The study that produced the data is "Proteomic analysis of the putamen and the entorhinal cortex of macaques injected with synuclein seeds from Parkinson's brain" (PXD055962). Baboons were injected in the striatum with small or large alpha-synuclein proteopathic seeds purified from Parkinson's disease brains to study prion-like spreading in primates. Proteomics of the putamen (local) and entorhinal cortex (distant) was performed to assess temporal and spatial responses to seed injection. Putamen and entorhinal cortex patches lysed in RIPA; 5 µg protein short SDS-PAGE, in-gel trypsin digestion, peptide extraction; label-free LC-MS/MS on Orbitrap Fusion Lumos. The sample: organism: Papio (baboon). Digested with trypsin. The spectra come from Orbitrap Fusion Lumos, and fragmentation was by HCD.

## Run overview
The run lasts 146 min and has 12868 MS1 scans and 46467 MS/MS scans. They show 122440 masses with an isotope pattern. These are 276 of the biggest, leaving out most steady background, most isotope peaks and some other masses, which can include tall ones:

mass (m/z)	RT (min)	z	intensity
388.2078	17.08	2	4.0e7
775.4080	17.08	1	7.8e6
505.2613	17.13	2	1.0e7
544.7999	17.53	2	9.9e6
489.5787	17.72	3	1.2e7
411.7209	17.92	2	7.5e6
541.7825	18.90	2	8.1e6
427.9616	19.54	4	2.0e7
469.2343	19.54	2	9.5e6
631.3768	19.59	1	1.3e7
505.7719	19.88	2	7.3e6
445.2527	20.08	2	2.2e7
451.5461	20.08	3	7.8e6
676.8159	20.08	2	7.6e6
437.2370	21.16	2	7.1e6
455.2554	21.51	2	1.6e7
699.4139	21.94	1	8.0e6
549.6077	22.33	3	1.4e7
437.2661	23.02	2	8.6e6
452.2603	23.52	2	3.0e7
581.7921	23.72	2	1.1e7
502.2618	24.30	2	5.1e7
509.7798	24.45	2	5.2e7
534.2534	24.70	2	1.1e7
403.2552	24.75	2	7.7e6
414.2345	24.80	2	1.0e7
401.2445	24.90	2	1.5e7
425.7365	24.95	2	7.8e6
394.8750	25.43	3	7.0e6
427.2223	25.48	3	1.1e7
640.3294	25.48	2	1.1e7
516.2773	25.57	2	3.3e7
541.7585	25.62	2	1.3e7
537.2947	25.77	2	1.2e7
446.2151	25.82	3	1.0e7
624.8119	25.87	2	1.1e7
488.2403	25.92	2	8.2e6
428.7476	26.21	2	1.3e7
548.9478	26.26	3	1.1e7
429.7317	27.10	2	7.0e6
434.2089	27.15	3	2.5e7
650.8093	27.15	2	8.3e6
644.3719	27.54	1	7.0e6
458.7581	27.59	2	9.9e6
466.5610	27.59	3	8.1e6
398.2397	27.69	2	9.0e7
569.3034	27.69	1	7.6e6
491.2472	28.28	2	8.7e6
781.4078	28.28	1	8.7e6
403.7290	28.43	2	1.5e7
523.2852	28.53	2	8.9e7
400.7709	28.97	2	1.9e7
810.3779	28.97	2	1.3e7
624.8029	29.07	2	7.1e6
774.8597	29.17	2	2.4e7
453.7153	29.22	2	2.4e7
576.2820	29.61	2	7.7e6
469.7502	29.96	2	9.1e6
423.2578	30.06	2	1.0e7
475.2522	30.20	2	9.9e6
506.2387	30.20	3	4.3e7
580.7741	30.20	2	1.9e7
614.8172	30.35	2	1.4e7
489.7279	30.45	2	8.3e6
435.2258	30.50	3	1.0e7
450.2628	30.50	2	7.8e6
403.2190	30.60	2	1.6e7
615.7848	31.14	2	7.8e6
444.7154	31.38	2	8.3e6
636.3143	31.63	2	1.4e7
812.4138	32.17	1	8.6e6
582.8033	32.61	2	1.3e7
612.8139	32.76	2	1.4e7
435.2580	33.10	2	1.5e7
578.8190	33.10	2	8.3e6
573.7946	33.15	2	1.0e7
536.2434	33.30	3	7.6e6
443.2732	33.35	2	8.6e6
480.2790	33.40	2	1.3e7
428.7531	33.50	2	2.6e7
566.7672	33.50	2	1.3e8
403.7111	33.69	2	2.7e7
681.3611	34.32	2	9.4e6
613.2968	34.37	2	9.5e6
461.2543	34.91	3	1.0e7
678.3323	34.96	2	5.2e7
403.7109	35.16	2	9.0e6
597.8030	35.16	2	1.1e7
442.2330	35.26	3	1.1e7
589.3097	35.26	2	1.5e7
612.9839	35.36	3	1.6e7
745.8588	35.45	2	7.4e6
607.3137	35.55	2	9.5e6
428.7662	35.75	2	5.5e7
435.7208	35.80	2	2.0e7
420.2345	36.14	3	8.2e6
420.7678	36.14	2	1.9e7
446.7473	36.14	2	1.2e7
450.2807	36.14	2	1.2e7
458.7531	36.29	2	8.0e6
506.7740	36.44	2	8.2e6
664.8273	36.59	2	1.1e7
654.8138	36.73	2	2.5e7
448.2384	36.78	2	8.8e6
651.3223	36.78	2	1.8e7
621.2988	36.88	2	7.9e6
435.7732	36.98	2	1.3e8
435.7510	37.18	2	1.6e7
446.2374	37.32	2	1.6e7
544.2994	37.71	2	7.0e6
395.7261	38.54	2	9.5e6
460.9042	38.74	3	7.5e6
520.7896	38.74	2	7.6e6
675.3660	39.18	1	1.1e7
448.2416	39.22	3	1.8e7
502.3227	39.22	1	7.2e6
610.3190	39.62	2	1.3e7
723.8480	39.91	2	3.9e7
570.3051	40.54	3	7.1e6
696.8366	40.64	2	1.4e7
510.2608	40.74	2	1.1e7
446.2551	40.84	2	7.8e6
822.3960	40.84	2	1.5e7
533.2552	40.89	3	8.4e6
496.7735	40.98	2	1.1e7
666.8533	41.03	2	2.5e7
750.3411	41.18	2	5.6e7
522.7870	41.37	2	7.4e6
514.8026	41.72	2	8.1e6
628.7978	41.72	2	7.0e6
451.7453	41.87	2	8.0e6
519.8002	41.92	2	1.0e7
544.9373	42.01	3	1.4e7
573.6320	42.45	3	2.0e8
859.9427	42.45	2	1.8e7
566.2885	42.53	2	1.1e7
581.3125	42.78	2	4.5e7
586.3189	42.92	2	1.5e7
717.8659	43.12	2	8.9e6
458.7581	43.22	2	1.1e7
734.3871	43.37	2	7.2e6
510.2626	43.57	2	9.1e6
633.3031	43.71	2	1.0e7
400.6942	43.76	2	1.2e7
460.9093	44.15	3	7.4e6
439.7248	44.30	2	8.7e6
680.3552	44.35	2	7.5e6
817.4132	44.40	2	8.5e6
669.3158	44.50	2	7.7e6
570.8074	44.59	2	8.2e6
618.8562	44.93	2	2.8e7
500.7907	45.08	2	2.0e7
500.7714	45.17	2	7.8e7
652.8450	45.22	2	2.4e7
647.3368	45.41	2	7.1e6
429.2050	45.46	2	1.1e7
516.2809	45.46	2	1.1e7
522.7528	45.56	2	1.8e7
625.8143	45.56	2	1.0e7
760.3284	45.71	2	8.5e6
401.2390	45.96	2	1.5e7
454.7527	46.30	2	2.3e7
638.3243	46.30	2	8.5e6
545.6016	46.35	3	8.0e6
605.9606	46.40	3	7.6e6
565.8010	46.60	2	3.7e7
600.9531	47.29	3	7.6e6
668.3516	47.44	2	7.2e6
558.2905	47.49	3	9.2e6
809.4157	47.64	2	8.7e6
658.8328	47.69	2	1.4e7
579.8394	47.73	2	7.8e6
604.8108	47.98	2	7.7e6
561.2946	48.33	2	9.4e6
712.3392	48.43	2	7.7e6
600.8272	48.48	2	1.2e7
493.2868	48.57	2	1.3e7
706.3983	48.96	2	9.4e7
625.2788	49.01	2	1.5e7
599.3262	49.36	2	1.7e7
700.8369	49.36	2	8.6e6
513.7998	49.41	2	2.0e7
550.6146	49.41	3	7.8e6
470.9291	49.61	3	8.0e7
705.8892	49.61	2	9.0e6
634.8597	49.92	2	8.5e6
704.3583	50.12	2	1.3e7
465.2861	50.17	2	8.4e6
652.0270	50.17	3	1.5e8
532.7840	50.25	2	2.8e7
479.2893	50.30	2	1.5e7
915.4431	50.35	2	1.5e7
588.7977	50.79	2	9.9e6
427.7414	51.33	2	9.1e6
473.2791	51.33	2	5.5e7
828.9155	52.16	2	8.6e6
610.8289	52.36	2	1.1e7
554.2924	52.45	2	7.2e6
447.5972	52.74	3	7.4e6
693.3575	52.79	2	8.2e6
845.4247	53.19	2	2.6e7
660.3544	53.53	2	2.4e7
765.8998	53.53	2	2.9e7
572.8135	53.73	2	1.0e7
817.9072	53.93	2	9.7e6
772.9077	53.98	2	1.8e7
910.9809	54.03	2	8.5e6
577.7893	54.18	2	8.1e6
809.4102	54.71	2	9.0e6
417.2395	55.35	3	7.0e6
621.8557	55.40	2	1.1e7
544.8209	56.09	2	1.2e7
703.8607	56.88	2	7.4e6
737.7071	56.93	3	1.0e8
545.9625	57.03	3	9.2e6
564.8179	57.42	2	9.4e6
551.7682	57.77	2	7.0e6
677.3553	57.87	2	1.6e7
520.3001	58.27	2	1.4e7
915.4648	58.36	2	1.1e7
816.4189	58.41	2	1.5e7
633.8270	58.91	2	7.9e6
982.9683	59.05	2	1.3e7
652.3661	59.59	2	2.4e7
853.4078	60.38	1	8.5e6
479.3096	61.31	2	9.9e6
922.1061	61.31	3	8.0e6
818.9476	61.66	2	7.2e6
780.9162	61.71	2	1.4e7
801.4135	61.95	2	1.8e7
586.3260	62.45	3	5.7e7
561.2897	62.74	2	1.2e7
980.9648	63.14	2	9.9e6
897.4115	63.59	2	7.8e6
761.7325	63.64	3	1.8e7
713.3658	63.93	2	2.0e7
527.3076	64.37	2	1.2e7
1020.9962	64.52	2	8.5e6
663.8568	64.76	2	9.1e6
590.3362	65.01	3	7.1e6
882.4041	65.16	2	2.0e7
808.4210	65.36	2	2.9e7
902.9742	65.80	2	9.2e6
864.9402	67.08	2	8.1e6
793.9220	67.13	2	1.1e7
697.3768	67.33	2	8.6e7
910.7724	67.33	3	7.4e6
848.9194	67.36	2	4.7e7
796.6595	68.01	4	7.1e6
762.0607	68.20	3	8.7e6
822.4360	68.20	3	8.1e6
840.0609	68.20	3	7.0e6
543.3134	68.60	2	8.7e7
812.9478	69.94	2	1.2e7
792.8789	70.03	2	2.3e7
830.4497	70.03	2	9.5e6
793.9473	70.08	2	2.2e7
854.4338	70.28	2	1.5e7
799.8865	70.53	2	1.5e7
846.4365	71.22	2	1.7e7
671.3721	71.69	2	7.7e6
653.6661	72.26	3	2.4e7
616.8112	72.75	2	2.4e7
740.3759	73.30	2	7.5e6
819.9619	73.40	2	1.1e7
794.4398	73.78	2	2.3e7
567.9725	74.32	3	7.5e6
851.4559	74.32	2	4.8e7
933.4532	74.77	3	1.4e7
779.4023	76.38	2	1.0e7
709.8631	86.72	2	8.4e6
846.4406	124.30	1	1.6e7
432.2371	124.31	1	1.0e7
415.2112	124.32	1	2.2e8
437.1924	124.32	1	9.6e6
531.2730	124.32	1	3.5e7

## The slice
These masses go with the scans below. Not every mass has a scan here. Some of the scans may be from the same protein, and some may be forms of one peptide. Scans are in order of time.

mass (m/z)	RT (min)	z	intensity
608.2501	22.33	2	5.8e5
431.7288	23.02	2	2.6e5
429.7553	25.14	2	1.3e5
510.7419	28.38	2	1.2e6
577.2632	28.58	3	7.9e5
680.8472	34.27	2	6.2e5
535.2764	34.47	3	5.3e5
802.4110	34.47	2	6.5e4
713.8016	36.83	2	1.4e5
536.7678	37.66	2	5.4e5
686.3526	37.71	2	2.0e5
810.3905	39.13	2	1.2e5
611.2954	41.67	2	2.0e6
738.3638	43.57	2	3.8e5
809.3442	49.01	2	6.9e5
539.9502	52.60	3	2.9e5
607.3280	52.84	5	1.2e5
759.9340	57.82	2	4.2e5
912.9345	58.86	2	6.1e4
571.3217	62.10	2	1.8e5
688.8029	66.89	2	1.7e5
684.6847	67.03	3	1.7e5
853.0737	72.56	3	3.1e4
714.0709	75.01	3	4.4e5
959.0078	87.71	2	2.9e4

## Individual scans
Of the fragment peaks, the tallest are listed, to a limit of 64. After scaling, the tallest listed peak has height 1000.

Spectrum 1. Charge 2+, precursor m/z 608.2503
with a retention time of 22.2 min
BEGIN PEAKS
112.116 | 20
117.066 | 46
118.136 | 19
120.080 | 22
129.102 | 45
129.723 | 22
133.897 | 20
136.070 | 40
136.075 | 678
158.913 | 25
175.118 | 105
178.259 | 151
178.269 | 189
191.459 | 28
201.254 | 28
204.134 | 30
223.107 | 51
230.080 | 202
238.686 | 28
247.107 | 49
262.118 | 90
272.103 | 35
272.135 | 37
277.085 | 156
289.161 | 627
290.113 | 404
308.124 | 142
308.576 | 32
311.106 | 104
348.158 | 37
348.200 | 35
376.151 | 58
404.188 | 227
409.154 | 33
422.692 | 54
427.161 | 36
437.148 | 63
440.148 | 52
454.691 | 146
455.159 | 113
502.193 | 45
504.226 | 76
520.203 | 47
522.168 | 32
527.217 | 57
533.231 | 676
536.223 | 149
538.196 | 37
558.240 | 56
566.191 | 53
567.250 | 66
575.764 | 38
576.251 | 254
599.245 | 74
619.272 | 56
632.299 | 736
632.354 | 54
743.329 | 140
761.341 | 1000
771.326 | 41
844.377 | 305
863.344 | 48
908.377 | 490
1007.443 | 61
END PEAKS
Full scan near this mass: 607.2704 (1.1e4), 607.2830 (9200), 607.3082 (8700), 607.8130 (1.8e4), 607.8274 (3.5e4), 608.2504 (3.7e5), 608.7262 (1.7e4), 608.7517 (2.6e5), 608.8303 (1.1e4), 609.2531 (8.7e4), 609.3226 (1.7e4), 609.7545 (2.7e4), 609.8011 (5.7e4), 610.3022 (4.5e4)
Interpretation: GSYM(ox)EVEDNR
Confidence: 99%
Source protein: Aquaporin-4 (CHST9, A0A2I3MT76, Papio anubis)
Identified fragments: y6 at 761.341, y5 at 632.299, Y immonium at 136.075, y4 at 533.231, y2 at 289.161, y7 at 908.377, b3-H2O at 290.113, y7-CH4SO at 844.377, parent-CH4SO^2 at 576.251, y3 at 404.188, int(M(ox)E) at 277.085, y8^2 at 536.223, y7^2 at 454.691, b3 at 308.124, y6-H2O at 743.329, b4 at 455.159, y1 at 175.118, int(YM(ox)) at 311.106, y8-CH4SO^2 at 504.226, parent-H2O^2 at 599.245, b4-H2O at 437.148, y8-CH4SO at 1007.443, int(M(ox)EV) at 376.151, y8-H2O^2 at 527.217, b6-CH4SO at 619.272, y7-CH4SO^2 at 422.692, b5-H2O at 566.191, int(YM(ox)E) at 440.148, b8-CH4SO at 863.344, b5-CH4SO at 520.203, a2 at 117.066, y2-NH3 at 272.135, a4 at 427.161

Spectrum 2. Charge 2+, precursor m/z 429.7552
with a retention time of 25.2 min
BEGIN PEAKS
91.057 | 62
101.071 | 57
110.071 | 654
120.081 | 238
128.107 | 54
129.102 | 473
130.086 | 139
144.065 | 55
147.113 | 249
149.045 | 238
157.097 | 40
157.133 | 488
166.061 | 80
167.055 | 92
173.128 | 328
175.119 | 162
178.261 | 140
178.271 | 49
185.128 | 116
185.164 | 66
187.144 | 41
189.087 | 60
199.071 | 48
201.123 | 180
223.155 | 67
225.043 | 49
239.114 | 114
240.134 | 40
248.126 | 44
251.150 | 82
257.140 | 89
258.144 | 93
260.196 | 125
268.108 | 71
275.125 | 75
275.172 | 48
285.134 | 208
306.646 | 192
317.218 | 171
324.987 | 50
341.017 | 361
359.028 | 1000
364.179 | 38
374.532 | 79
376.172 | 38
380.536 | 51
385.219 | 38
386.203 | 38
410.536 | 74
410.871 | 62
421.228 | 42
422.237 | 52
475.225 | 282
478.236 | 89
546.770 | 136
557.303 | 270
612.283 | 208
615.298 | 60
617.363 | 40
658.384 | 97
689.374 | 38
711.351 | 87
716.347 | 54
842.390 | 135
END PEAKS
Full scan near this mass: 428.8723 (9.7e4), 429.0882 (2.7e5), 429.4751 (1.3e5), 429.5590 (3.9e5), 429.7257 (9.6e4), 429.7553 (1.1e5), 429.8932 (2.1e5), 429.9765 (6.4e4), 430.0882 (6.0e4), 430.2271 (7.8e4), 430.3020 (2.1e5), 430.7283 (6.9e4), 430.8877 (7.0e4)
Interpretation: SLALQAQK
Confidence: 85%
Source protein: TNF alpha induced protein 8 like 3 (A0A096NM33, Papio anubis)
Identified fragments: y1-H2O at 129.102, a2 at 173.128, y1 at 147.113, b2 at 201.123, y1-NH3 at 130.086, y6 at 658.384, y2-NH3 at 258.144, Q immonium at 101.071, y2 at 275.172
Another precursor seems to contribute: ALVTTHHLMVHGNER, charge 4, m/z 429.48; its peaks: y1 at 175.119, b2 at 185.128, y4 at 475.225, y5 at 612.283, y6 at 711.351, y7 at 842.390

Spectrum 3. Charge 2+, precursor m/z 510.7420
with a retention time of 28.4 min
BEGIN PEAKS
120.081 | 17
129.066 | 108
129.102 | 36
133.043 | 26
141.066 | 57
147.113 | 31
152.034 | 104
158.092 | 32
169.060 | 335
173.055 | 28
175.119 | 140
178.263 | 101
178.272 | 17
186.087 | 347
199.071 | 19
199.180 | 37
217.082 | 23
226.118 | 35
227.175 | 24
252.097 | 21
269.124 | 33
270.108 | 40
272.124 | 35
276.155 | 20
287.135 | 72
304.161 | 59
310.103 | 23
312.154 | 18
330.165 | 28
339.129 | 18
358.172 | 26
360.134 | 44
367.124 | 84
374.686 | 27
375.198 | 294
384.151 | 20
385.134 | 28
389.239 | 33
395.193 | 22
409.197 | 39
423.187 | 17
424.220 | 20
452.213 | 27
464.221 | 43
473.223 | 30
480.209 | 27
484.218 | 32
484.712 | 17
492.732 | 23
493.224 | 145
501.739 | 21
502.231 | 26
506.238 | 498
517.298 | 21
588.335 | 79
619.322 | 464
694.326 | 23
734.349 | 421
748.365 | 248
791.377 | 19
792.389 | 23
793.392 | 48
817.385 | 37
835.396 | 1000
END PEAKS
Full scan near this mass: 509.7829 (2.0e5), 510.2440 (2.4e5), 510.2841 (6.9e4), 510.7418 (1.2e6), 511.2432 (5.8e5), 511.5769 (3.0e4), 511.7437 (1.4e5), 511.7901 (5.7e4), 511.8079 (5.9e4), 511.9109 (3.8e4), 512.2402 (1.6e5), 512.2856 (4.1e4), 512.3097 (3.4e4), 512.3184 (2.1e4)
Interpretation: GQTDLMAER
Confidence: 99%
Source protein: Synaptic vesicle glycoprotein 2B (SV2B, A0A8I5NDE7, Papio anubis)
Identified fragments: y7 at 835.396, y4 at 506.238, y5 at 619.322, y6 at 734.349, b2 at 186.087, b2-NH3 at 169.060, y3 at 375.198, y1 at 175.119, b3 at 287.135, y2 at 304.161, b3-NH3 at 270.108, y7-H2O^2 at 409.197, y7-H2O at 817.385, b3-H2O at 269.124, a2 at 158.092, y8-H2O^2 at 473.223, b4-NH3 at 385.134, int(TDL) at 330.165, y3-NH3 at 358.172, parent-NH3^2 at 502.231, int(TD) at 217.082, parent-H2O^2 at 501.739, b4-H2O at 384.151, int(TD-H2O) at 199.071, int(TDL-H2O) at 312.154
Another precursor seems to contribute: DGVC(cam)AQIEK, charge 2, m/z 510.24; its peaks: y1 at 147.113, b2 at 173.055, b3 at 272.124, y2 at 276.155, y3 at 389.239, y4 at 517.298, y5 at 588.335, y6 at 748.365

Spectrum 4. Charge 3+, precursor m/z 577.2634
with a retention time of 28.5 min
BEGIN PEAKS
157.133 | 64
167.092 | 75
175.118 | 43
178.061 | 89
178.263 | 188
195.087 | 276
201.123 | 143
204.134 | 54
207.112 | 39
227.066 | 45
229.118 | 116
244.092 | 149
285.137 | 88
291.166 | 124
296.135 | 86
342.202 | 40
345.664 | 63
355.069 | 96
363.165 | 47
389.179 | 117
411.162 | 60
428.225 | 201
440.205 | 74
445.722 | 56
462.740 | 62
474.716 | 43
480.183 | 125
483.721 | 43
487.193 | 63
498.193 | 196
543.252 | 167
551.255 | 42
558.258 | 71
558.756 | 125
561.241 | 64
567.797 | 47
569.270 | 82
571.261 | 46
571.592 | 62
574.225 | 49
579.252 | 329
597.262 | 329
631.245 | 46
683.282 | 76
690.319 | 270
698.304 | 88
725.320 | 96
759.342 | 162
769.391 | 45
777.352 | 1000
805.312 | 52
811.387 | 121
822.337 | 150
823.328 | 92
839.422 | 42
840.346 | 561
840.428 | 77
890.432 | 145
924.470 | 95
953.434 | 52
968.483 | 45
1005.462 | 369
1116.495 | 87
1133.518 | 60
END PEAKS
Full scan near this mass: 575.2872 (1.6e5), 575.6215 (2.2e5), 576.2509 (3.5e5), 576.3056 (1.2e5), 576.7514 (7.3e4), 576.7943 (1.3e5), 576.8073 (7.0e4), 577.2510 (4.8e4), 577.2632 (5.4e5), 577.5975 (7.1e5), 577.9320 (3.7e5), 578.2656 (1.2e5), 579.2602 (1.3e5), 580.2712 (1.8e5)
Interpretation: GHTDSVQDISFDHSGK
Confidence: 99%
Source protein: Platelet-activating factor acetylhydrolase IB subunit alpha (PAFAH1B1, A0A096P2D3, Papio anubis)
Identified fragments: y7 at 777.352, b8 at 840.346, y9 at 1005.462, b6 at 597.262, b6-H2O at 579.252, b2 at 195.087, y6 at 690.319, y4 at 428.225, b5 at 498.193, y5 at 543.252, y7-H2O at 759.342, b8-H2O at 822.337, int(QD) at 244.092, y8 at 890.432, int(IS) at 201.123, y10-NH3^2 at 558.756, b5-H2O at 480.183, y3 at 291.166, y7^2 at 389.179, int(DI) at 229.118, b7 at 725.320, b8-NH3 at 823.328, y10-NH3 at 1116.495, b3 at 296.135, a6 at 569.270, a2 at 167.092, y10-H2O^2 at 558.258, y6^2 at 345.664, int(SFDH) at 487.193, parent-NH3^3 at 571.592, y10 at 1133.518, b4 at 411.162, y8^2 at 445.722, y2 at 204.134, b9 at 953.434, b7^2 at 363.165, parent-H2O^3 at 571.261

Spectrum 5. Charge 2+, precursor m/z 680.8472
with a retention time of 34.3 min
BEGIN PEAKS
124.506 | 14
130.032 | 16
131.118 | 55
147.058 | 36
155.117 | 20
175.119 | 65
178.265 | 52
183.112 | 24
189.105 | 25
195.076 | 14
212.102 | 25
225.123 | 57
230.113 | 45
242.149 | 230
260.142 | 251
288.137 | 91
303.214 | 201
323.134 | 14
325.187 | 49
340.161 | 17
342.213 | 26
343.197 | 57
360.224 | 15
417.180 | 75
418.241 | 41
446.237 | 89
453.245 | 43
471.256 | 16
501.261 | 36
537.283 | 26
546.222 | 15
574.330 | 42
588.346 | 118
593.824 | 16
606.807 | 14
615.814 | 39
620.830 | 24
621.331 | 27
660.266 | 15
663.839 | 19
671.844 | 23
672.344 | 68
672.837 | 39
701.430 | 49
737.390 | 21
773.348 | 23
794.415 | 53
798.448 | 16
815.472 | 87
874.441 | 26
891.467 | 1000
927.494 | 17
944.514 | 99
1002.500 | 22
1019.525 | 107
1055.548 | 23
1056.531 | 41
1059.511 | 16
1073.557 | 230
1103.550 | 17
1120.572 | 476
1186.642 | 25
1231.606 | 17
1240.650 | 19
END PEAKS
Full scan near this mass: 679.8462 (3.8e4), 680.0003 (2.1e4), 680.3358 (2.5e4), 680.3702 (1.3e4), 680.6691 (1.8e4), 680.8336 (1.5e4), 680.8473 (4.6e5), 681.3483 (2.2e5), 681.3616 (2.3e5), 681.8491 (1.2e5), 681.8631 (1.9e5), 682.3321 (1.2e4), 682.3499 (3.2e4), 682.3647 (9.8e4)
Interpretation: QVPATEM(ox)GKVER
Confidence: 45%
Source protein: Periaxin (PRX, A0A8I5NGU6, Papio anubis), if the peptide is right
Identified fragments: y5 at 588.346, parent-NH3^2 at 672.344, y1 at 175.119, b3 at 325.187, b7 at 773.348, parent-H2O^2 at 671.844
Another precursor seems to contribute: IQTQPGYANTLR, charge 2, m/z 681.36; its peaks: b2 at 242.149, b3 at 343.197, b4 at 471.256, y5 at 574.330, y6 at 737.390, y7 at 794.415, y8 at 891.467, y9 at 1019.525, y10 at 1120.572

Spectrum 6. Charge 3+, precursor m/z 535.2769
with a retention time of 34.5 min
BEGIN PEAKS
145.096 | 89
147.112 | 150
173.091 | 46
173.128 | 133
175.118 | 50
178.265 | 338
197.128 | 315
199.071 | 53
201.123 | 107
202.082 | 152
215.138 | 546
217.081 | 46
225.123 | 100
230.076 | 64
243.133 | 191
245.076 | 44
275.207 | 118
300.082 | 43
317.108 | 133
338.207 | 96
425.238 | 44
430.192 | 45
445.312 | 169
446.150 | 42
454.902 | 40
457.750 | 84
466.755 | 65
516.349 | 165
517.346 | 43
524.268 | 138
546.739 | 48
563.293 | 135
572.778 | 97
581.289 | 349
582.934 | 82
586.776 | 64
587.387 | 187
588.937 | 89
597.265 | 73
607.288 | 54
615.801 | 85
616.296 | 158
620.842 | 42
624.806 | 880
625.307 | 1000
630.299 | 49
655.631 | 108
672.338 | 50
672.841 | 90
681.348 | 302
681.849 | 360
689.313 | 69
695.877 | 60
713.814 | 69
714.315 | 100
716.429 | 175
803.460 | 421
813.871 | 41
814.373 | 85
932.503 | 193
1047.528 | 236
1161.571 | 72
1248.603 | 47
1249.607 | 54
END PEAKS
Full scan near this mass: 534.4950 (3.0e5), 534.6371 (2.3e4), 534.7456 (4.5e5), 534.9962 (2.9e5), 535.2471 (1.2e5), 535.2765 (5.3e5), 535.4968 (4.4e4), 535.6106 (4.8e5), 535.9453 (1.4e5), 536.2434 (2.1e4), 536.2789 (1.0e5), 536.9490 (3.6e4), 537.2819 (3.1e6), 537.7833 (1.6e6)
Interpretation: ELLSNDESEAAGLKK
Confidence: 99%
Source protein: Pleckstrin and Sec7 domain containing 3 (PSD3, A0A2I3LRR2, Papio anubis)
Identified fragments: y12^2 M+1 at 625.307, y12^2 at 624.806, a2 at 215.138, y8 at 803.460, y13^2 M+1 at 681.849, y11^2 at 581.289, y13^2 at 681.348, y10 at 1047.528, y9 at 932.503, b2 at 243.133, y6 at 587.387, y7 at 716.429, y4 at 445.312, y5 at 516.349, y12-NH3^2 at 616.296, int(SN) at 202.082, y1 at 147.112, y10^2 at 524.268, int(SND) at 317.108, int(LS-CO) at 173.128, y2 at 275.207, int(LS) at 201.123, b2-H2O at 225.123, y11-NH3^2 at 572.778, b3-H2O at 338.207, y12-H2O^2 at 615.801, y9-H2O^2 at 457.750, y11 at 1161.571, y9^2 at 466.755, int(ND) at 230.076, y12 M+1 at 1249.607, int(ES-H2O) at 199.071, y13-H2O^2 at 672.338, y12 at 1248.603, int(ES) at 217.081, int(LSND) at 430.192, int(DE) at 245.076, b4-H2O at 425.238, int(SNDE) at 446.150

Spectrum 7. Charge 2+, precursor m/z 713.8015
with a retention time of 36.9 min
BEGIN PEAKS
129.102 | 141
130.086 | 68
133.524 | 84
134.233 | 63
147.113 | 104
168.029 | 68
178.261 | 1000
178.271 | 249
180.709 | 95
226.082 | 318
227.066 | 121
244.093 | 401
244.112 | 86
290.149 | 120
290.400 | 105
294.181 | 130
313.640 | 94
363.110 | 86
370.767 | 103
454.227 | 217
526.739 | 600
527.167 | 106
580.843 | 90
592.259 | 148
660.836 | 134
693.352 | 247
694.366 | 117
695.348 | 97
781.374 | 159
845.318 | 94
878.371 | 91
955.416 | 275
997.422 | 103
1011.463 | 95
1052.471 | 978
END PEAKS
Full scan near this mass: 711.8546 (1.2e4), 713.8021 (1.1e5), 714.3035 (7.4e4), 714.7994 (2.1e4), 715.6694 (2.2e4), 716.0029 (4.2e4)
Interpretation: ENMPC(pam)GETAEFK
Confidence: 90%
Source protein: Oxidation resistance protein 1 (OXR1, A0A2I3N8P9, Papio anubis)
Identified fragments: y9 at 1052.471, y9^2 at 526.739, b2 at 244.093, b2-H2O at 226.082, y8 at 955.416, y7 at 781.374, y10^2 at 592.259, y1-H2O at 129.102, y2 at 294.181, b2-NH3 at 227.066, y1 at 147.113, y1-NH3 at 130.086

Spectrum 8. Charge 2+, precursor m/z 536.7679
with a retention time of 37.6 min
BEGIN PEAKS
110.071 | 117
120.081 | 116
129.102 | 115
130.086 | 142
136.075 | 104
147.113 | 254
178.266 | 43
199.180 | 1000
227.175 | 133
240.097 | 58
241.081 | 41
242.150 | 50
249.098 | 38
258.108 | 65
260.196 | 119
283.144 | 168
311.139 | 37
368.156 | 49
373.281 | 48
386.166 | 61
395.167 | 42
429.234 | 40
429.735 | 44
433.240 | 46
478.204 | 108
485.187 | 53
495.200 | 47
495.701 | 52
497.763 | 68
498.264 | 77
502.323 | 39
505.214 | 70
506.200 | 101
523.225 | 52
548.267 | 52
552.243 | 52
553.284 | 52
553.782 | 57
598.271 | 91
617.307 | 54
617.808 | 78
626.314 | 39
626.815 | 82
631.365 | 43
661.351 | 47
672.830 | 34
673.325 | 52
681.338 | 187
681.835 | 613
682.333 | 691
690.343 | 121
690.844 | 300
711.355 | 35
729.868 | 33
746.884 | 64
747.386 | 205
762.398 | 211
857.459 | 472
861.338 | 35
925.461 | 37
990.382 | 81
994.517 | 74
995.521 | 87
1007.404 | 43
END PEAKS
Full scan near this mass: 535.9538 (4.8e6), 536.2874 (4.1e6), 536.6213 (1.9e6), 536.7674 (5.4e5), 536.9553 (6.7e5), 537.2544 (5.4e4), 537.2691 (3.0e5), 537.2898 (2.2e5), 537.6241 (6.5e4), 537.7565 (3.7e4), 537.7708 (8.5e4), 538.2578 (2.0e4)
Interpretation: FYTIDTGQK
Confidence: 99%
Source protein: Oxidation resistance protein 1 (OXR1, A0A2I3N8P9, Papio anubis)
Identified fragments: y1 at 147.113, y7 at 762.398, a2 at 283.144, y1-NH3 at 130.086, F immonium at 120.081, y1-H2O at 129.102, Y immonium at 136.075, y5 at 548.267, y6 at 661.351, y4 at 433.240, b2 at 311.139, y8 at 925.461
Another precursor seems to contribute: LIQEQHPEEELIK, charge 3, m/z 535.95; its peaks: b2 at 227.175, y2 at 260.196, y3 at 373.281, y4 at 502.323, y5 at 631.365, y7 at 857.459, y8 at 994.517

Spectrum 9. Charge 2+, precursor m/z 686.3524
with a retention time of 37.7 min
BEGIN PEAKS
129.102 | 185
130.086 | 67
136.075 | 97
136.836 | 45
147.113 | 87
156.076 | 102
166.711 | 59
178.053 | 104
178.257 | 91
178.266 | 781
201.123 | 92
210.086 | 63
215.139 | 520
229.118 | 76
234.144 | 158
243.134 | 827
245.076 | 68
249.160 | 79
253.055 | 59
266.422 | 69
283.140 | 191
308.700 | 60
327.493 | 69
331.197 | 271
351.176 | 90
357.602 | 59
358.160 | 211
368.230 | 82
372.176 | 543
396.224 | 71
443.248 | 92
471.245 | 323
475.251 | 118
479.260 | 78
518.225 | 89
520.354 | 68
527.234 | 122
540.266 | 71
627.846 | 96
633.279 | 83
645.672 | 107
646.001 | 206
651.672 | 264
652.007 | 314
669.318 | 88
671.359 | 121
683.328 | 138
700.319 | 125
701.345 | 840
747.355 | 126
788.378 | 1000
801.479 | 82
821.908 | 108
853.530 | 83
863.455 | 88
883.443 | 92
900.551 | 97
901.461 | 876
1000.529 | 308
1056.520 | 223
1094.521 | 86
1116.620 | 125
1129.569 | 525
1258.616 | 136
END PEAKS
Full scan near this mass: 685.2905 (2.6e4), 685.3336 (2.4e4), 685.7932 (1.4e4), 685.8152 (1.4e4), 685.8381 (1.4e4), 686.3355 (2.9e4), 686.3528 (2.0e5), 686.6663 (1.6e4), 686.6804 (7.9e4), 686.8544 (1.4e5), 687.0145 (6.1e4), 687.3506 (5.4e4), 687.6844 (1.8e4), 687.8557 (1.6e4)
Interpretation: IEEVLSPEGSPSK
Confidence: 99%
Source protein: Adducin 3 (ADD3, A0A8I5NGE0, Papio anubis)
Identified fragments: y8 at 788.378, y9 at 901.461, y7 at 701.345, b2 at 243.134, b3 at 372.176, y11 at 1129.569, a2 at 215.139, b4 at 471.245, y10 at 1000.529, y3 at 331.197, int(EEV) at 358.160, y1-H2O at 129.102, y2 at 234.144, y7-H2O at 683.328, y12 at 1258.616, b6 at 671.359, y5 at 475.251, int(LS) at 201.123, y9-H2O at 883.443, a4 at 443.248, y7^2 at 351.176, y1 at 147.113, int(EV) at 229.118, y1-NH3 at 130.086

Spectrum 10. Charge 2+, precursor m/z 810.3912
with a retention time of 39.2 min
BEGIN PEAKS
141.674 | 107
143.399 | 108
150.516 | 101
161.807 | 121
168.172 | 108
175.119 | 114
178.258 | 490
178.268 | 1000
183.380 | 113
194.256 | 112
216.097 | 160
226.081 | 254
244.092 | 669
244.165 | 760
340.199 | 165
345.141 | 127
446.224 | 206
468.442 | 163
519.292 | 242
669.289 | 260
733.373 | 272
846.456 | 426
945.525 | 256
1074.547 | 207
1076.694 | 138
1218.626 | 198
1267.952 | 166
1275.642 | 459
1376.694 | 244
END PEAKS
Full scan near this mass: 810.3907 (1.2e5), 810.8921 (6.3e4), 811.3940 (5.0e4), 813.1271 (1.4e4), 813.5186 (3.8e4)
Interpretation: NETGGSEVLTSVSDPK
Confidence: 99%
Source protein: Gamma-aminobutyric acid receptor subunit beta-1 (GABRB1, A0A096MTC5, Papio anubis)
Identified fragments: y2 at 244.165, b2 at 244.092, y13 at 1275.642, y8 at 846.456, y7 at 733.373, y9 at 945.525, b2-H2O at 226.081, y14 at 1376.694, y4 at 446.224, y12 at 1218.626, a2 at 216.097, b3 at 345.141

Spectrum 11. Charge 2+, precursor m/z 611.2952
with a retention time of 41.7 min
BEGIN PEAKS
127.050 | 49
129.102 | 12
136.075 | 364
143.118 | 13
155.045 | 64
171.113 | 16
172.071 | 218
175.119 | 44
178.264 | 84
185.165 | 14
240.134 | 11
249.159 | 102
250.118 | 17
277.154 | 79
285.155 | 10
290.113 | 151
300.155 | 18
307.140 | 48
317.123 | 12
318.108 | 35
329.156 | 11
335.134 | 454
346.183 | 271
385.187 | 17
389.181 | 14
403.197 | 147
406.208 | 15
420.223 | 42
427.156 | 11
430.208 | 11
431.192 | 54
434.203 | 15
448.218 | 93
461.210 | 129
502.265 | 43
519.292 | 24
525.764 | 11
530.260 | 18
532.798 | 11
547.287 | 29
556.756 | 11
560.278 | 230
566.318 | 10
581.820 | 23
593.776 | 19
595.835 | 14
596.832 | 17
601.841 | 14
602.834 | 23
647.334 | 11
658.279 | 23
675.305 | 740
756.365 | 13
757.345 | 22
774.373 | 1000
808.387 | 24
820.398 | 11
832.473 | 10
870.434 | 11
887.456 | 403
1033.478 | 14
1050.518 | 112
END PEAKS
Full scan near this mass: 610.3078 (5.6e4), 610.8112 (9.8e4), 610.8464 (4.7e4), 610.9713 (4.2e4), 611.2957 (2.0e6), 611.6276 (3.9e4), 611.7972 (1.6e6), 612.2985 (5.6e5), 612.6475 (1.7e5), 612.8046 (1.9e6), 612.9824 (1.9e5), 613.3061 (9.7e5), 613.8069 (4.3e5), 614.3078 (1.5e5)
Interpretation: GNYLVDVDGNR
Confidence: 99%
Source protein: 4-aminobutyrate aminotransferase, mitochondrial (ABAT, A0A2I3N2G8, Papio anubis)
Identified fragments: y7 at 774.373, y6 at 675.305, b3 at 335.134, y8 at 887.456, Y immonium at 136.075, y3 at 346.183, y5 at 560.278, b2 at 172.071, y4 at 461.210, y9 at 1050.518, int(YL-CO) at 249.159, b4 at 448.218, int(YL) at 277.154, b2-NH3 at 155.045, b4-NH3 at 431.192, a3 at 307.140, y1 at 175.119, a4 at 420.223, b3-NH3 at 318.108, b5 at 547.287, a5 at 519.292, y6-NH3 at 658.279, y7-NH3 at 757.345, b5-NH3 at 530.260, y7-H2O at 756.365, b3-H2O at 317.123, y3-NH3 at 329.156, y8-NH3 at 870.434, y9^2 at 525.764, b4-H2O at 430.208

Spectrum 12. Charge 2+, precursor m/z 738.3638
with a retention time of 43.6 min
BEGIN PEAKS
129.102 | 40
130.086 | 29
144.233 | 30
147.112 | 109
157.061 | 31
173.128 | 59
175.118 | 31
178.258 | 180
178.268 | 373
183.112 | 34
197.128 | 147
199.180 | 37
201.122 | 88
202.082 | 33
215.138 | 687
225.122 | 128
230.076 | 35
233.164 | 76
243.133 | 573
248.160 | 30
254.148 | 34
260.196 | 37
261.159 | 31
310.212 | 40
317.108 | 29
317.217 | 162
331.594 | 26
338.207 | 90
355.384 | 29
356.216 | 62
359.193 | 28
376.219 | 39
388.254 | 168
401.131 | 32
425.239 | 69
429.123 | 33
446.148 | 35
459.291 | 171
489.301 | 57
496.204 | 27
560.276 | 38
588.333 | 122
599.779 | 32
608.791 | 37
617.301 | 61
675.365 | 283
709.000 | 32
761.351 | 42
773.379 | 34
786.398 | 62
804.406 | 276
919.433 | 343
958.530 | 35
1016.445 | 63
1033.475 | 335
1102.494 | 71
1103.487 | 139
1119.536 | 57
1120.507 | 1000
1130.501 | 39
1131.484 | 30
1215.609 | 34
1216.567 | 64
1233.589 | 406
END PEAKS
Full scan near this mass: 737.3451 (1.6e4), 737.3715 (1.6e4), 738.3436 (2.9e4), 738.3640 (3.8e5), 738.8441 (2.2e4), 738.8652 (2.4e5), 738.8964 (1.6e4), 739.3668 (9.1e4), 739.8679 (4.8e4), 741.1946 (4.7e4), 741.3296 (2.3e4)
Compared with scan 6, this peptide measures about 128.10 Da lighter. Shared peaks include scan 6's b2 and y1. Moved by the same mass: that scan's y4 to 317.217 (y3 here), y5 to 388.254 (y4 here), y6 to 459.291 (y5 here), y7 to 588.333 (y6 here), y8 to 675.365 (y7 here).
Interpretation: ELLSNDESEAAGLK
Confidence: 99%
Source protein: Pleckstrin and Sec7 domain containing 3 (PSD3, A0A2I3LRR2, Papio anubis)
Identified fragments: y11 at 1120.507, a2 at 215.138, b2 at 243.133, y12 at 1233.589, y9 at 919.433, y10 at 1033.475, y7 at 675.365, y8 at 804.406, y5 at 459.291, y4 at 388.254, y3 at 317.217, y11-NH3 at 1103.487, b2-H2O at 225.122, y6 at 588.333, y1 at 147.112, b3-H2O at 338.207, int(LS) at 201.122, y11-H2O at 1102.494, b4-H2O at 425.239, y12-NH3 at 1216.567, y10-NH3 at 1016.445, y8-H2O at 786.398, b3 at 356.216, y12^2 at 617.301, int(LS-CO) at 173.128, y1-H2O at 129.102, y12-NH3^2 at 608.791, y2 at 260.196, int(ND) at 230.076, int(SNDE) at 446.148, int(LS-H2O) at 183.112, int(SN) at 202.082, y1-NH3 at 130.086, int(SND) at 317.108

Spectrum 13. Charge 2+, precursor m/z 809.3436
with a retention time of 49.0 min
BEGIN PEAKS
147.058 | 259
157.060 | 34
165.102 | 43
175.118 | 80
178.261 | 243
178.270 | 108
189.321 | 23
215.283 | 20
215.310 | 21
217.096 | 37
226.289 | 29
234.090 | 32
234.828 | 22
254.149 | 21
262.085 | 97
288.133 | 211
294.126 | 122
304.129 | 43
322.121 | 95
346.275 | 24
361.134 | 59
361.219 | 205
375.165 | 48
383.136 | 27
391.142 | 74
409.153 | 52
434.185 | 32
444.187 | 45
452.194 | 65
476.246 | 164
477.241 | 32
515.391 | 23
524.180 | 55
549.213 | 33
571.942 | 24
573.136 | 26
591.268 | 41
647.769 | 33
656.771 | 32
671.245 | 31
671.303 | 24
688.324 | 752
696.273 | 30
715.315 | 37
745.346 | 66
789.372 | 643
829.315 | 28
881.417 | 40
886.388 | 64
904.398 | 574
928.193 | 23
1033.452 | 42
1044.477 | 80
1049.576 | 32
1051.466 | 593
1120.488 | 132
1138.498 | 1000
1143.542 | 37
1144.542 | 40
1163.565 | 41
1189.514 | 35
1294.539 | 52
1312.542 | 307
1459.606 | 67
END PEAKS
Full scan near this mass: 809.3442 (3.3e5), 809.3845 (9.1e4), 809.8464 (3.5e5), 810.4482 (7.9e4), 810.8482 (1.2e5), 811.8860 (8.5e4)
Interpretation: GTFC(pam)SFDTPDDSVR
Confidence: 75%
Source protein: 4-aminobutyrate aminotransferase, mitochondrial (ABAT, A0A2I3N2G8, Papio anubis), if the peptide is right
Identified fragments: y10 at 1138.498, y6 at 688.324, y7 at 789.372, y9 at 1051.466, y8 at 904.398, y11 at 1312.542, b3-H2O at 288.133, y3 at 361.219, y4 at 476.246, y10-H2O at 1120.488, int(FC(pam)-CO) at 294.126, int(C(pam)S) at 262.085, int(FC(pam)) at 322.121, y1 at 175.118, int(FC(pam)S-H2O) at 391.142, y12 at 1459.606, y8-H2O at 886.388, int(C(pam)SFD) at 524.180, int(FC(pam)S) at 409.153, y11-H2O at 1294.539, y8-NH3^2 at 444.187, y9-H2O at 1033.452, y5 at 591.268, b5-H2O at 549.213, y11-H2O^2 at 647.769, y11^2 at 656.771, int(C(pam)S-CO) at 234.090, b6-H2O at 696.273, b7 at 829.315, y6-NH3 at 671.303

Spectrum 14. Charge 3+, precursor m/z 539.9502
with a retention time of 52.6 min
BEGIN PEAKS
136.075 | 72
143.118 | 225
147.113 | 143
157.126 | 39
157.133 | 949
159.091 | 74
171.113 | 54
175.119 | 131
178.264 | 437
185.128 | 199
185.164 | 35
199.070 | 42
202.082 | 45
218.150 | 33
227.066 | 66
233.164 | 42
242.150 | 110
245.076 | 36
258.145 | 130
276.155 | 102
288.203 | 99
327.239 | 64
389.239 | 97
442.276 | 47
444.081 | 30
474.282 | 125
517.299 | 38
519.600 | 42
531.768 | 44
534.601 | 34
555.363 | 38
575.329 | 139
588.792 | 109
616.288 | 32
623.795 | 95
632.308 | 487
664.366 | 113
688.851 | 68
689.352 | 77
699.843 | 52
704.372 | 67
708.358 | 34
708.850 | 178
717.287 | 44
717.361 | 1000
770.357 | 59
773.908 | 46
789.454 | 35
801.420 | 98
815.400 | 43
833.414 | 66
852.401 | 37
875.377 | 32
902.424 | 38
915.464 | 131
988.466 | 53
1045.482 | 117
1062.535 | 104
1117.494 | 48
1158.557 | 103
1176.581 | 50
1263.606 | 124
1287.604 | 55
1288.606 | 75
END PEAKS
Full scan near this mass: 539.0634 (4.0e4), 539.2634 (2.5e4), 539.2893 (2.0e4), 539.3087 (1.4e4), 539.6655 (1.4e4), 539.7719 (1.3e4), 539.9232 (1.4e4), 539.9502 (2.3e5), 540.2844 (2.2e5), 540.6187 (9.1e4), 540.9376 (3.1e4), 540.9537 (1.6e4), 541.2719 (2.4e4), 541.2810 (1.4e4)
Interpretation: ALGISNFNHFQIEK
Confidence: 99%
Source protein: NADP-dependent oxidoreductase domain-containing protein (A0A8I5NJG2, Papio anubis)
Identified fragments: y12^2 at 717.361, a2 at 157.133, y10^2 at 632.308, int(LG-CO) at 143.118, b2 at 185.128, y12-NH3^2 at 708.850, y1 at 147.113, y7 at 915.464, y2-H2O at 258.145, y10 at 1263.606, y5 at 664.366, b3 at 242.150, y9^2 at 588.792, y8 at 1062.535, y9-H2O at 1158.557, y2 at 276.155, y6 at 801.420, y3 at 389.239, y10-NH3^2 at 623.795, y11^2 M+1 at 689.352, y11^2 at 688.851, int(LG) at 171.113, y9 at 1176.581, y13^2 at 773.908, int(SN) at 202.082, y8^2 at 531.768, y4 at 517.299, y12-H2O^2 at 708.358

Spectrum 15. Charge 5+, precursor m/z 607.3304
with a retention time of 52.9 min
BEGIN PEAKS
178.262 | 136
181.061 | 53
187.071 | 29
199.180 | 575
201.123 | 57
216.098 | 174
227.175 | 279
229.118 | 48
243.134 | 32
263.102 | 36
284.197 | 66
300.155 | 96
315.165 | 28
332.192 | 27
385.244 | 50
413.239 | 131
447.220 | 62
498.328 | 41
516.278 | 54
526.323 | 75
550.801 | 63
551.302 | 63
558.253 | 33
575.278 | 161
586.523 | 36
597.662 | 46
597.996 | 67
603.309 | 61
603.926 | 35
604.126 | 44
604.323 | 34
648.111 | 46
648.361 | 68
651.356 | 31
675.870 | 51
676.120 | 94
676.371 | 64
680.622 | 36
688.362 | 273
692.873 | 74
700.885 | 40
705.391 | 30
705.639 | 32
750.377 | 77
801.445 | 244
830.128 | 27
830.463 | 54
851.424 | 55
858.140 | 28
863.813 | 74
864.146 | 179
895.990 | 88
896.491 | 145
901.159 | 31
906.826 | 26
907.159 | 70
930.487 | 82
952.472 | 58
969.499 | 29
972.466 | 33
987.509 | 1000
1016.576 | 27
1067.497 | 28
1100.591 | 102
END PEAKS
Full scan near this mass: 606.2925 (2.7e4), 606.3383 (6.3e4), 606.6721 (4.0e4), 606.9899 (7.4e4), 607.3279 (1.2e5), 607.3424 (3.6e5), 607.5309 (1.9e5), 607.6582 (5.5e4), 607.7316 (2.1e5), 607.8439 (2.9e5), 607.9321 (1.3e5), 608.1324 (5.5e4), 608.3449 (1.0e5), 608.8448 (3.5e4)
Interpretation: SQVETDDLILKPGVVHVIDIDRGEEKK
Confidence: 90%
Source protein: Aquaporin-4 (CHST9, A0A2I3MT76, Papio anubis)
Identified fragments: y23^3 M+1 at 864.146, b2 at 216.098, y16^2 M+1 at 896.491, y16^2 at 895.990, y23^3 at 863.813, y24^3 M+1 at 907.159, y16^3 M+1 at 597.996, y22^3 M+1 at 830.463, y16^3 at 597.662, parent-NH3^5 M+1 at 604.126, parent-NH3^5 at 603.926, parent-NH3^5 M+2 at 604.323, y11^2 at 651.356, b3 at 315.165, y22^3 at 830.128, y18^2 at 1016.576, y24^3 at 906.826

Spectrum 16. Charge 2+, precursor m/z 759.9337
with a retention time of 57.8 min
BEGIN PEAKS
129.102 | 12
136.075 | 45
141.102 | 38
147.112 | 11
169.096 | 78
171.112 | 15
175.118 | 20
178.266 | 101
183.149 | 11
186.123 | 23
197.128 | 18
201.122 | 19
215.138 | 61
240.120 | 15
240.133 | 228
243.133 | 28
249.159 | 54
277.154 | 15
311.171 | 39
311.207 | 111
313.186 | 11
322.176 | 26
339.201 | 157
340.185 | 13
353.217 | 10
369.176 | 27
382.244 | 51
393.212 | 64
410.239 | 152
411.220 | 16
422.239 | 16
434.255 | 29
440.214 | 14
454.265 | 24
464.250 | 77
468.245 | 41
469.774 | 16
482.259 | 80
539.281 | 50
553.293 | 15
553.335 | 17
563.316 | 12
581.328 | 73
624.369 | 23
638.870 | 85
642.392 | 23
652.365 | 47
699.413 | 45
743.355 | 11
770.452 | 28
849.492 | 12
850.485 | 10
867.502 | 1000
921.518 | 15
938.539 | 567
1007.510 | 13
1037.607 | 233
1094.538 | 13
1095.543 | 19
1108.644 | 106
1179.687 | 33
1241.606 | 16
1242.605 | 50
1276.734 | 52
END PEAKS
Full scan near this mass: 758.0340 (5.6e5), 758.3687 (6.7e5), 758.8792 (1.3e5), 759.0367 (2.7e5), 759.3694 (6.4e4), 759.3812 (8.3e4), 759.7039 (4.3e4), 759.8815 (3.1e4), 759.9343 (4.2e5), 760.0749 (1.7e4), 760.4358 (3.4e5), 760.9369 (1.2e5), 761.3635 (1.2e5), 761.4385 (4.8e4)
Interpretation: ELPAAVAPAGPVSLAR
Confidence: 99%
Source protein: 6-phosphogluconolactonase (PGLS, A0A0A0MVM5, Papio anubis)
Identified fragments: y9 at 867.502, y10 at 938.539, y11 at 1037.607, int(PAA) at 240.133, int(PAAV) at 339.201, int(PAAVA) at 410.239, y12 at 1108.644, y14^2 at 638.870, b5 at 482.259, int(PA) at 169.096, b5-H2O at 464.250, b6 at 581.328, b4-H2O at 393.212, a2 at 215.138, y14 at 1276.734, b7 at 652.365, y7 at 699.413, int(PA-CO) at 141.102, y13 at 1179.687, y9^2 at 434.255, y8 at 770.452, b2 at 243.133, b3-H2O at 322.176, a5 at 454.265, y6 at 642.392, a7 at 624.369, y1 at 175.118, int(SL) at 201.122, int(PV) at 197.128, a6 at 553.335, int(PAGPV) at 422.239, y10^2 at 469.774, b4 at 411.220, int(AV) at 171.112, y10-NH3 at 921.518, b3 at 340.185, y9-H2O at 849.492, b6-H2O at 563.316, int(AAVA) at 313.186, int(LPAA) at 353.217

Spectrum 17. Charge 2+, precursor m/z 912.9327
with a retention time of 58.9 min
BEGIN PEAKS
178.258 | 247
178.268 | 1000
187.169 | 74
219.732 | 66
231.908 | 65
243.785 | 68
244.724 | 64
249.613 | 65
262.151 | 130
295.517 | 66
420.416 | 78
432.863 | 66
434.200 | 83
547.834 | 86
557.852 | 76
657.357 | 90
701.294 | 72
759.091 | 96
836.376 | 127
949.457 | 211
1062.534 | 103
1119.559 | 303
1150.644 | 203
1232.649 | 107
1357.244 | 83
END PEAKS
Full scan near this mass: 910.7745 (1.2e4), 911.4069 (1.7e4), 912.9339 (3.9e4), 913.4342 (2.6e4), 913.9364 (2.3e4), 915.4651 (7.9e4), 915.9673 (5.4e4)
Interpretation: YEEGNLGLLESSVGDSR
Confidence: 90%
Source protein: Actin-histidine N-methyltransferase (SETD3, A9X1D0, Papio anubis)
Identified fragments: y11 at 1119.559, y9 at 949.457, y2 at 262.151, y8 at 836.376, y12 at 1232.649, y10 at 1062.534, y4 at 434.200

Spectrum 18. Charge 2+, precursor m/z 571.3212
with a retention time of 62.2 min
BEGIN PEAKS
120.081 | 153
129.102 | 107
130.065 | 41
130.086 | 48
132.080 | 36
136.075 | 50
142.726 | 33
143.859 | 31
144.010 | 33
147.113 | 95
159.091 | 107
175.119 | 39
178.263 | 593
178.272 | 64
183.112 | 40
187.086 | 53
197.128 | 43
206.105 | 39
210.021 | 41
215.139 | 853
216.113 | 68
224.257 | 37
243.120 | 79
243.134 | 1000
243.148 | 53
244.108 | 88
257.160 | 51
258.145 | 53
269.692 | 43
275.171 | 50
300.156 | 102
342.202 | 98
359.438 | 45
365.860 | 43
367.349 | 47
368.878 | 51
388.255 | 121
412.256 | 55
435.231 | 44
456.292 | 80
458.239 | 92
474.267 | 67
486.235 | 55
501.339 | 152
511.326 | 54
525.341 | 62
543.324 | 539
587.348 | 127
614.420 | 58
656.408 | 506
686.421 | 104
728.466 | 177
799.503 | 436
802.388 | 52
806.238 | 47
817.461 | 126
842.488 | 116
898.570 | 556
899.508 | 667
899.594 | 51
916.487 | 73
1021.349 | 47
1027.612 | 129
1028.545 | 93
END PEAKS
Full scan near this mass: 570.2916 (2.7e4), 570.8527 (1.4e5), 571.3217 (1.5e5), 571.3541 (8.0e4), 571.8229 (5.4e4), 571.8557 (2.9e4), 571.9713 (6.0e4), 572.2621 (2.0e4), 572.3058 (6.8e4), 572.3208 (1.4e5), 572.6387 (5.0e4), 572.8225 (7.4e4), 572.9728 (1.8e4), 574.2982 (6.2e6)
Interpretation: LEGWLSLPAR
Confidence: 99%
Source protein: Rho-associated protein kinase (ROCK2, A0A096NJ57, Papio anubis)
Identified fragments: b2 at 243.134, a2 at 215.139, y8 at 899.508, y5 at 543.324, y6 at 656.408, y7 at 842.488, W immonium at 159.091, b3 at 300.156, y9 at 1028.545, a4 at 458.239, int(GW) at 244.108, y4 at 456.292, int(GW-CO) at 216.113, b4 at 486.235, y1 at 175.119
Another precursor seems to contribute: LEVANLLLQK, charge 2, m/z 570.85; its peaks: y1 at 147.113, y2 at 275.171, b3 at 342.202, y3 at 388.255, y4 at 501.339, y5 at 614.420, y6 at 728.466, y7 at 799.503, y8 at 898.570, y9 at 1027.612

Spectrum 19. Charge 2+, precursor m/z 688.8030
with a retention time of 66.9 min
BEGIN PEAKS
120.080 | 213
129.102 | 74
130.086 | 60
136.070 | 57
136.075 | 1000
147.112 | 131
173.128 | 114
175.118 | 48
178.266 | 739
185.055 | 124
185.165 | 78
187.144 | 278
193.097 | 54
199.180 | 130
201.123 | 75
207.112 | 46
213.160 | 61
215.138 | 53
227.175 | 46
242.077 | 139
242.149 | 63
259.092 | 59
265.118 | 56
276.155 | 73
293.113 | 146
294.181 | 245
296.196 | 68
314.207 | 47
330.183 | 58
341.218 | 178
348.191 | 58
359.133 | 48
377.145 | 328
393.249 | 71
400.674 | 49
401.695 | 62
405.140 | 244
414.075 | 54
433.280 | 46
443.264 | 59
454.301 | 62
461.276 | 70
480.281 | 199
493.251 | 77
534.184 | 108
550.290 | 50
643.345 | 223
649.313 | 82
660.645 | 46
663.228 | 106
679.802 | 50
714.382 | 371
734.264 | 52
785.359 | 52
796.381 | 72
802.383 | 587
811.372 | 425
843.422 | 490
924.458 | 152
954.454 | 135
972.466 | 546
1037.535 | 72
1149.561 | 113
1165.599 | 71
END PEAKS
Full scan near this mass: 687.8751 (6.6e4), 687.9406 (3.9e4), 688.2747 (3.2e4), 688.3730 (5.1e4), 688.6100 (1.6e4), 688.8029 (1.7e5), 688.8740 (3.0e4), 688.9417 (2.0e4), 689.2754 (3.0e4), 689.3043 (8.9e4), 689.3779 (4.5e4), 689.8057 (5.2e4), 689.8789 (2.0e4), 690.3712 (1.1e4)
Interpretation: SN(-nh3)GYEEAYSVFK
Confidence: 75%
Source protein: Platelet-activating factor acetylhydrolase IB subunit alpha (PAFAH1B1, A0A096P2D3, Papio anubis), if the peptide is right
Identified fragments: Y immonium at 136.075, y8 at 972.466, y7 at 843.422, y6 at 714.382, a4 at 377.145, y2 at 294.181, b4 at 405.140, y5 at 643.345, F immonium at 120.080, y4 at 480.281, int(YE) at 293.113, b3 at 242.077, y8-H2O at 954.454, y1 at 147.112, b2 at 185.055, b5 at 534.184, b6 at 663.228, y1-H2O at 129.102, y3 at 393.249, y1-NH3 at 130.086, int(EE) at 259.092, int(YE-CO) at 265.118, b7 at 734.264, parent-H2O^2 at 679.802

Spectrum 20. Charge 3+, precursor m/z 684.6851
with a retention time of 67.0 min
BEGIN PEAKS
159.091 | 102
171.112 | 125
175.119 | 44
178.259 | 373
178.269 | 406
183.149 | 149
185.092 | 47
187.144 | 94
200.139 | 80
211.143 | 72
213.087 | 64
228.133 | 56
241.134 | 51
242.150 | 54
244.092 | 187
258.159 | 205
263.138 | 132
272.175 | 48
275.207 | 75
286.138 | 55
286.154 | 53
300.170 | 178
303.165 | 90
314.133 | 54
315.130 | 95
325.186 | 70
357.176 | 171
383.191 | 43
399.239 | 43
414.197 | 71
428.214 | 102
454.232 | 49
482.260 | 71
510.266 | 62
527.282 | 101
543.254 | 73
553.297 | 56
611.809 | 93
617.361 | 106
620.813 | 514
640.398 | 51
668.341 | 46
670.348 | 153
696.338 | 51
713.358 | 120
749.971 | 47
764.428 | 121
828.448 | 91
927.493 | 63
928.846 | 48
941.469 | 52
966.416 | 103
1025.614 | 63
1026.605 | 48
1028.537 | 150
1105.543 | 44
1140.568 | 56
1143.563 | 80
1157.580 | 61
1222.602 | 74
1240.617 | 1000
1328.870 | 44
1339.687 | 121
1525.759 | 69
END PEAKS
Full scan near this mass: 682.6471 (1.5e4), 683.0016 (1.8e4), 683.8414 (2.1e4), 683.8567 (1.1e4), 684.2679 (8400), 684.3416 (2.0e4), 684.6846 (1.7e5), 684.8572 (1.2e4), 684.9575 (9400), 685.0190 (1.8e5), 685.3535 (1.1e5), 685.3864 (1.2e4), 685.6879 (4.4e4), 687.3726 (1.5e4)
Interpretation: VADQLWVPDTYFLNDKK
Confidence: 99%
Source protein: Gamma-aminobutyric acid receptor subunit beta-2 (GABRB2, A0A2I3N1S0, Papio anubis)
Identified fragments: y10 at 1240.617, y10^2 at 620.813, int(WV-CO) at 258.159, int(DQ) at 244.092, int(LW) at 300.170, int(DQL) at 357.176, y11^2 at 670.348, y8 at 1028.537, b2 at 171.112, y11 at 1339.687, y6 at 764.428, b6 at 713.358, y5 at 617.361, W immonium at 159.091, int(ADQL) at 428.214, b5 at 527.282, int(ADQ) at 315.130, y10-H2O^2 at 611.809, y9 at 1143.563, int(LN-CO) at 200.139, y2 at 275.207, y10-H2O at 1222.602, int(DQLW) at 543.254, b4 at 414.197, y12 at 1525.759, int(PD) at 213.087, y7 at 927.493, int(LN) at 228.133, b3 at 286.138, int(PDT) at 314.133, int(QL) at 242.150, int(WV) at 286.154, y15^2 at 941.469, b6-NH3 at 696.338, int(LW-CO) at 272.175, int(PD-CO) at 185.092, int(LWV) at 399.239

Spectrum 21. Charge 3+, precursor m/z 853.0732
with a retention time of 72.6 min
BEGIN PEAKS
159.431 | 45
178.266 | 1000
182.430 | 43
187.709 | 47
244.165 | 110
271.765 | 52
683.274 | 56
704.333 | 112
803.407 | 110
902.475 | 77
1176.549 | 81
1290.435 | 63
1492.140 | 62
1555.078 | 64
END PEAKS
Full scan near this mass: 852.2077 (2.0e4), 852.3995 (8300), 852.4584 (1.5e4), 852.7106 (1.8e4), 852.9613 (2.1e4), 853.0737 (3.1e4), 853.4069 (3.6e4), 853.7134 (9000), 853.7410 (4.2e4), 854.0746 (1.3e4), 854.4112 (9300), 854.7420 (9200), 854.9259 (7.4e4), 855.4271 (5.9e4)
Interpretation: SQTESMLISGYALNC(cam)VVGSQGMPK
Confidence: 60%
Source protein: T-complex protein 1 subunit alpha (A0A096MSH4, Papio anubis), if the peptide is right
Identified fragments: y7 at 704.333, y2 at 244.165, y8 at 803.407, y11 at 1176.549, y9 at 902.475

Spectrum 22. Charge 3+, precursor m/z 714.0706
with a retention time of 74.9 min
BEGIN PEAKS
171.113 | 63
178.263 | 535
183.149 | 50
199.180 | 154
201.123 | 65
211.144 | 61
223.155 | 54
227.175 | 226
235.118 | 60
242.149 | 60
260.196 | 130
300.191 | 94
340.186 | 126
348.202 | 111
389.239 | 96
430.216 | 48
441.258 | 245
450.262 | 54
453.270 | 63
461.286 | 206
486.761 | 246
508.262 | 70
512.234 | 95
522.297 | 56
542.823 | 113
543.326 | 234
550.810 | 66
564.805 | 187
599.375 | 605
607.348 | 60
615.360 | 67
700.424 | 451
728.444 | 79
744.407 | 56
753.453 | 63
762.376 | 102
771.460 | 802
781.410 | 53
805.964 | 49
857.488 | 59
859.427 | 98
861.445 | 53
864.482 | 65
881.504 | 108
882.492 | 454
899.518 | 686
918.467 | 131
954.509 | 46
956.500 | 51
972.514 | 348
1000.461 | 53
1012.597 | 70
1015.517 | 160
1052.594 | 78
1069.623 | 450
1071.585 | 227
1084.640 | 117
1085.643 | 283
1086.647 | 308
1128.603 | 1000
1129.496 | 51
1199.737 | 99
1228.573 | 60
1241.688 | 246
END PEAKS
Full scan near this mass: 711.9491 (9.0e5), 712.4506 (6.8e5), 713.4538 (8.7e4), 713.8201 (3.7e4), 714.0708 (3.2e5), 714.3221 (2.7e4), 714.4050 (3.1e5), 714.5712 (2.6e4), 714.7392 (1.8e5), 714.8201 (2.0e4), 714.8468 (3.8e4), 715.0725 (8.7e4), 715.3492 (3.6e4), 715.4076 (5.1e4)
Interpretation: LPHLPGLEDVGIQATPLELK
Confidence: 99%
Source protein: NADH dehydrogenase [ubiquinone] 1 alpha subcomplex subunit 9, mitochondrial (NDUFA9, A0A096MT44, Papio anubis)
Identified fragments: b11 at 1128.603, y7 at 771.460, y8 at 899.518, y5 at 599.375, y8-NH3 at 882.492, y6 at 700.424, y10 at 1069.623, b9 at 972.514, b12 at 1241.688, b9^2 at 486.761, y8-H2O^2 at 441.258, b10 at 1071.585, b4 at 461.286, b11^2 at 564.805, y2 at 260.196, int(PLE) at 340.186, b3 at 348.202, y8-H2O at 881.504, y3 at 389.239, int(PGLED) at 512.234, y5^2 at 300.191, b7 at 728.444, y10-NH3 at 1052.594, y9 at 1012.597, b6 at 615.360, int(PLEL) at 453.270, int(GL) at 171.113, y7-H2O at 753.453, b2 at 211.144, int(IQ) at 242.149, int(PH) at 235.118, b8 at 857.488, y8^2 at 450.262, a2 at 183.149, b9-H2O at 954.509

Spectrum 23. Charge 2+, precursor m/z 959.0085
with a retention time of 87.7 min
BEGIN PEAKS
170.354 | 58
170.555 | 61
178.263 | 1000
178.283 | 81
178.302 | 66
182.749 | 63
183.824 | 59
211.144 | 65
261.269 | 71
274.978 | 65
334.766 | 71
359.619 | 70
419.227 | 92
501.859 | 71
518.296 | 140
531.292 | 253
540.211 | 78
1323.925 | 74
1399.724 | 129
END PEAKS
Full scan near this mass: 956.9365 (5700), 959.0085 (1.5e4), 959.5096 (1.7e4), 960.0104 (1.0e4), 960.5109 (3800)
Interpretation: (pyro)-QPPLVTGISPNEGIPWTK
Confidence: 60%
Source protein: Exocyst complex component 2 (EXOC2, A0A8I5NNN7, Papio anubis), if the peptide is right
Identified fragments: y4 at 531.292, b5 at 518.296, y13 at 1399.724, b4 at 419.227

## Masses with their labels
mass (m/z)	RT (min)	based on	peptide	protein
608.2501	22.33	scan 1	GSYM(ox)EVEDNR	CHST9
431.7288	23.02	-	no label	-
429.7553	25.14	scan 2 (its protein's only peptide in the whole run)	SLALQAQK	TNF alpha induced protein 8 like 3 (A0A096NM33) (rests on one peptide)
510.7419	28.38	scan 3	GQTDLMAER	SV2B
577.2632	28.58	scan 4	GHTDSVQDISFDHSGK	PAFAH1B1
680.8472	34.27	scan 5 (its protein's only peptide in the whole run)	QVPATEM(ox)GKVER (only a guess)	PRX, if the peptide is right (rests on one peptide)
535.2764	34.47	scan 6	ELLSNDESEAAGLKK	PSD3
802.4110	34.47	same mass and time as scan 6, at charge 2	ELLSNDESEAAGLKK	PSD3
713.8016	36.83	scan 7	ENMPC(pam)GETAEFK	OXR1
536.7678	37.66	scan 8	FYTIDTGQK	OXR1
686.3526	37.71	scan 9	IEEVLSPEGSPSK	ADD3
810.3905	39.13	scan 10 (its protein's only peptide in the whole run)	NETGGSEVLTSVSDPK	GABRB1 (rests on one peptide)
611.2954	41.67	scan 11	GNYLVDVDGNR	ABAT
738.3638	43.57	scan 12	ELLSNDESEAAGLK	PSD3
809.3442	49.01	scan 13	GTFC(pam)SFDTPDDSVR (uncertain)	ABAT, if the peptide is right
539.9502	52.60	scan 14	ALGISNFNHFQIEK	NADP-dependent oxidoreductase domain-containing protein (A0A8I5NJG2)
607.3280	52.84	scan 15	SQVETDDLILKPGVVHVIDIDRGEEKK	CHST9
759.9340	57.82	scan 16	ELPAAVAPAGPVSLAR	PGLS
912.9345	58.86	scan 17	YEEGNLGLLESSVGDSR	SETD3
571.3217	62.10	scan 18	LEGWLSLPAR	ROCK2
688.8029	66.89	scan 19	SN(-nh3)GYEEAYSVFK (uncertain)	PAFAH1B1, if the peptide is right
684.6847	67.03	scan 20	VADQLWVPDTYFLNDKK	GABRB2
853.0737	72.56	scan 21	SQTESMLISGYALNC(cam)VVGSQGMPK (uncertain)	T-complex protein 1 subunit alpha (A0A096MSH4), if the peptide is right
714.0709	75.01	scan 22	LPHLPGLEDVGIQATPLELK	NDUFA9
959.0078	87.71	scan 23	(pyro)-QPPLVTGISPNEGIPWTK (uncertain)	EXOC2, if the peptide is right

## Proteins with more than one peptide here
- Scans 1 and 15: 2 peptides of Aquaporin-4 (CHST9, A0A2I3MT76, Papio anubis). These scans cover residues 278-314 of its 326 residues.
- Scans 6 and 12: 2 peptides of Pleckstrin and Sec7 domain containing 3 (PSD3, A0A2I3LRR2, Papio anubis). These scans cover residues 322-336 of its 376 residues.
- Scans 7 and 8: 2 peptides of Oxidation resistance protein 1 (OXR1, A0A2I3N8P9, Papio anubis). These scans cover residues 70-78 and 467-478 of its 873 residues.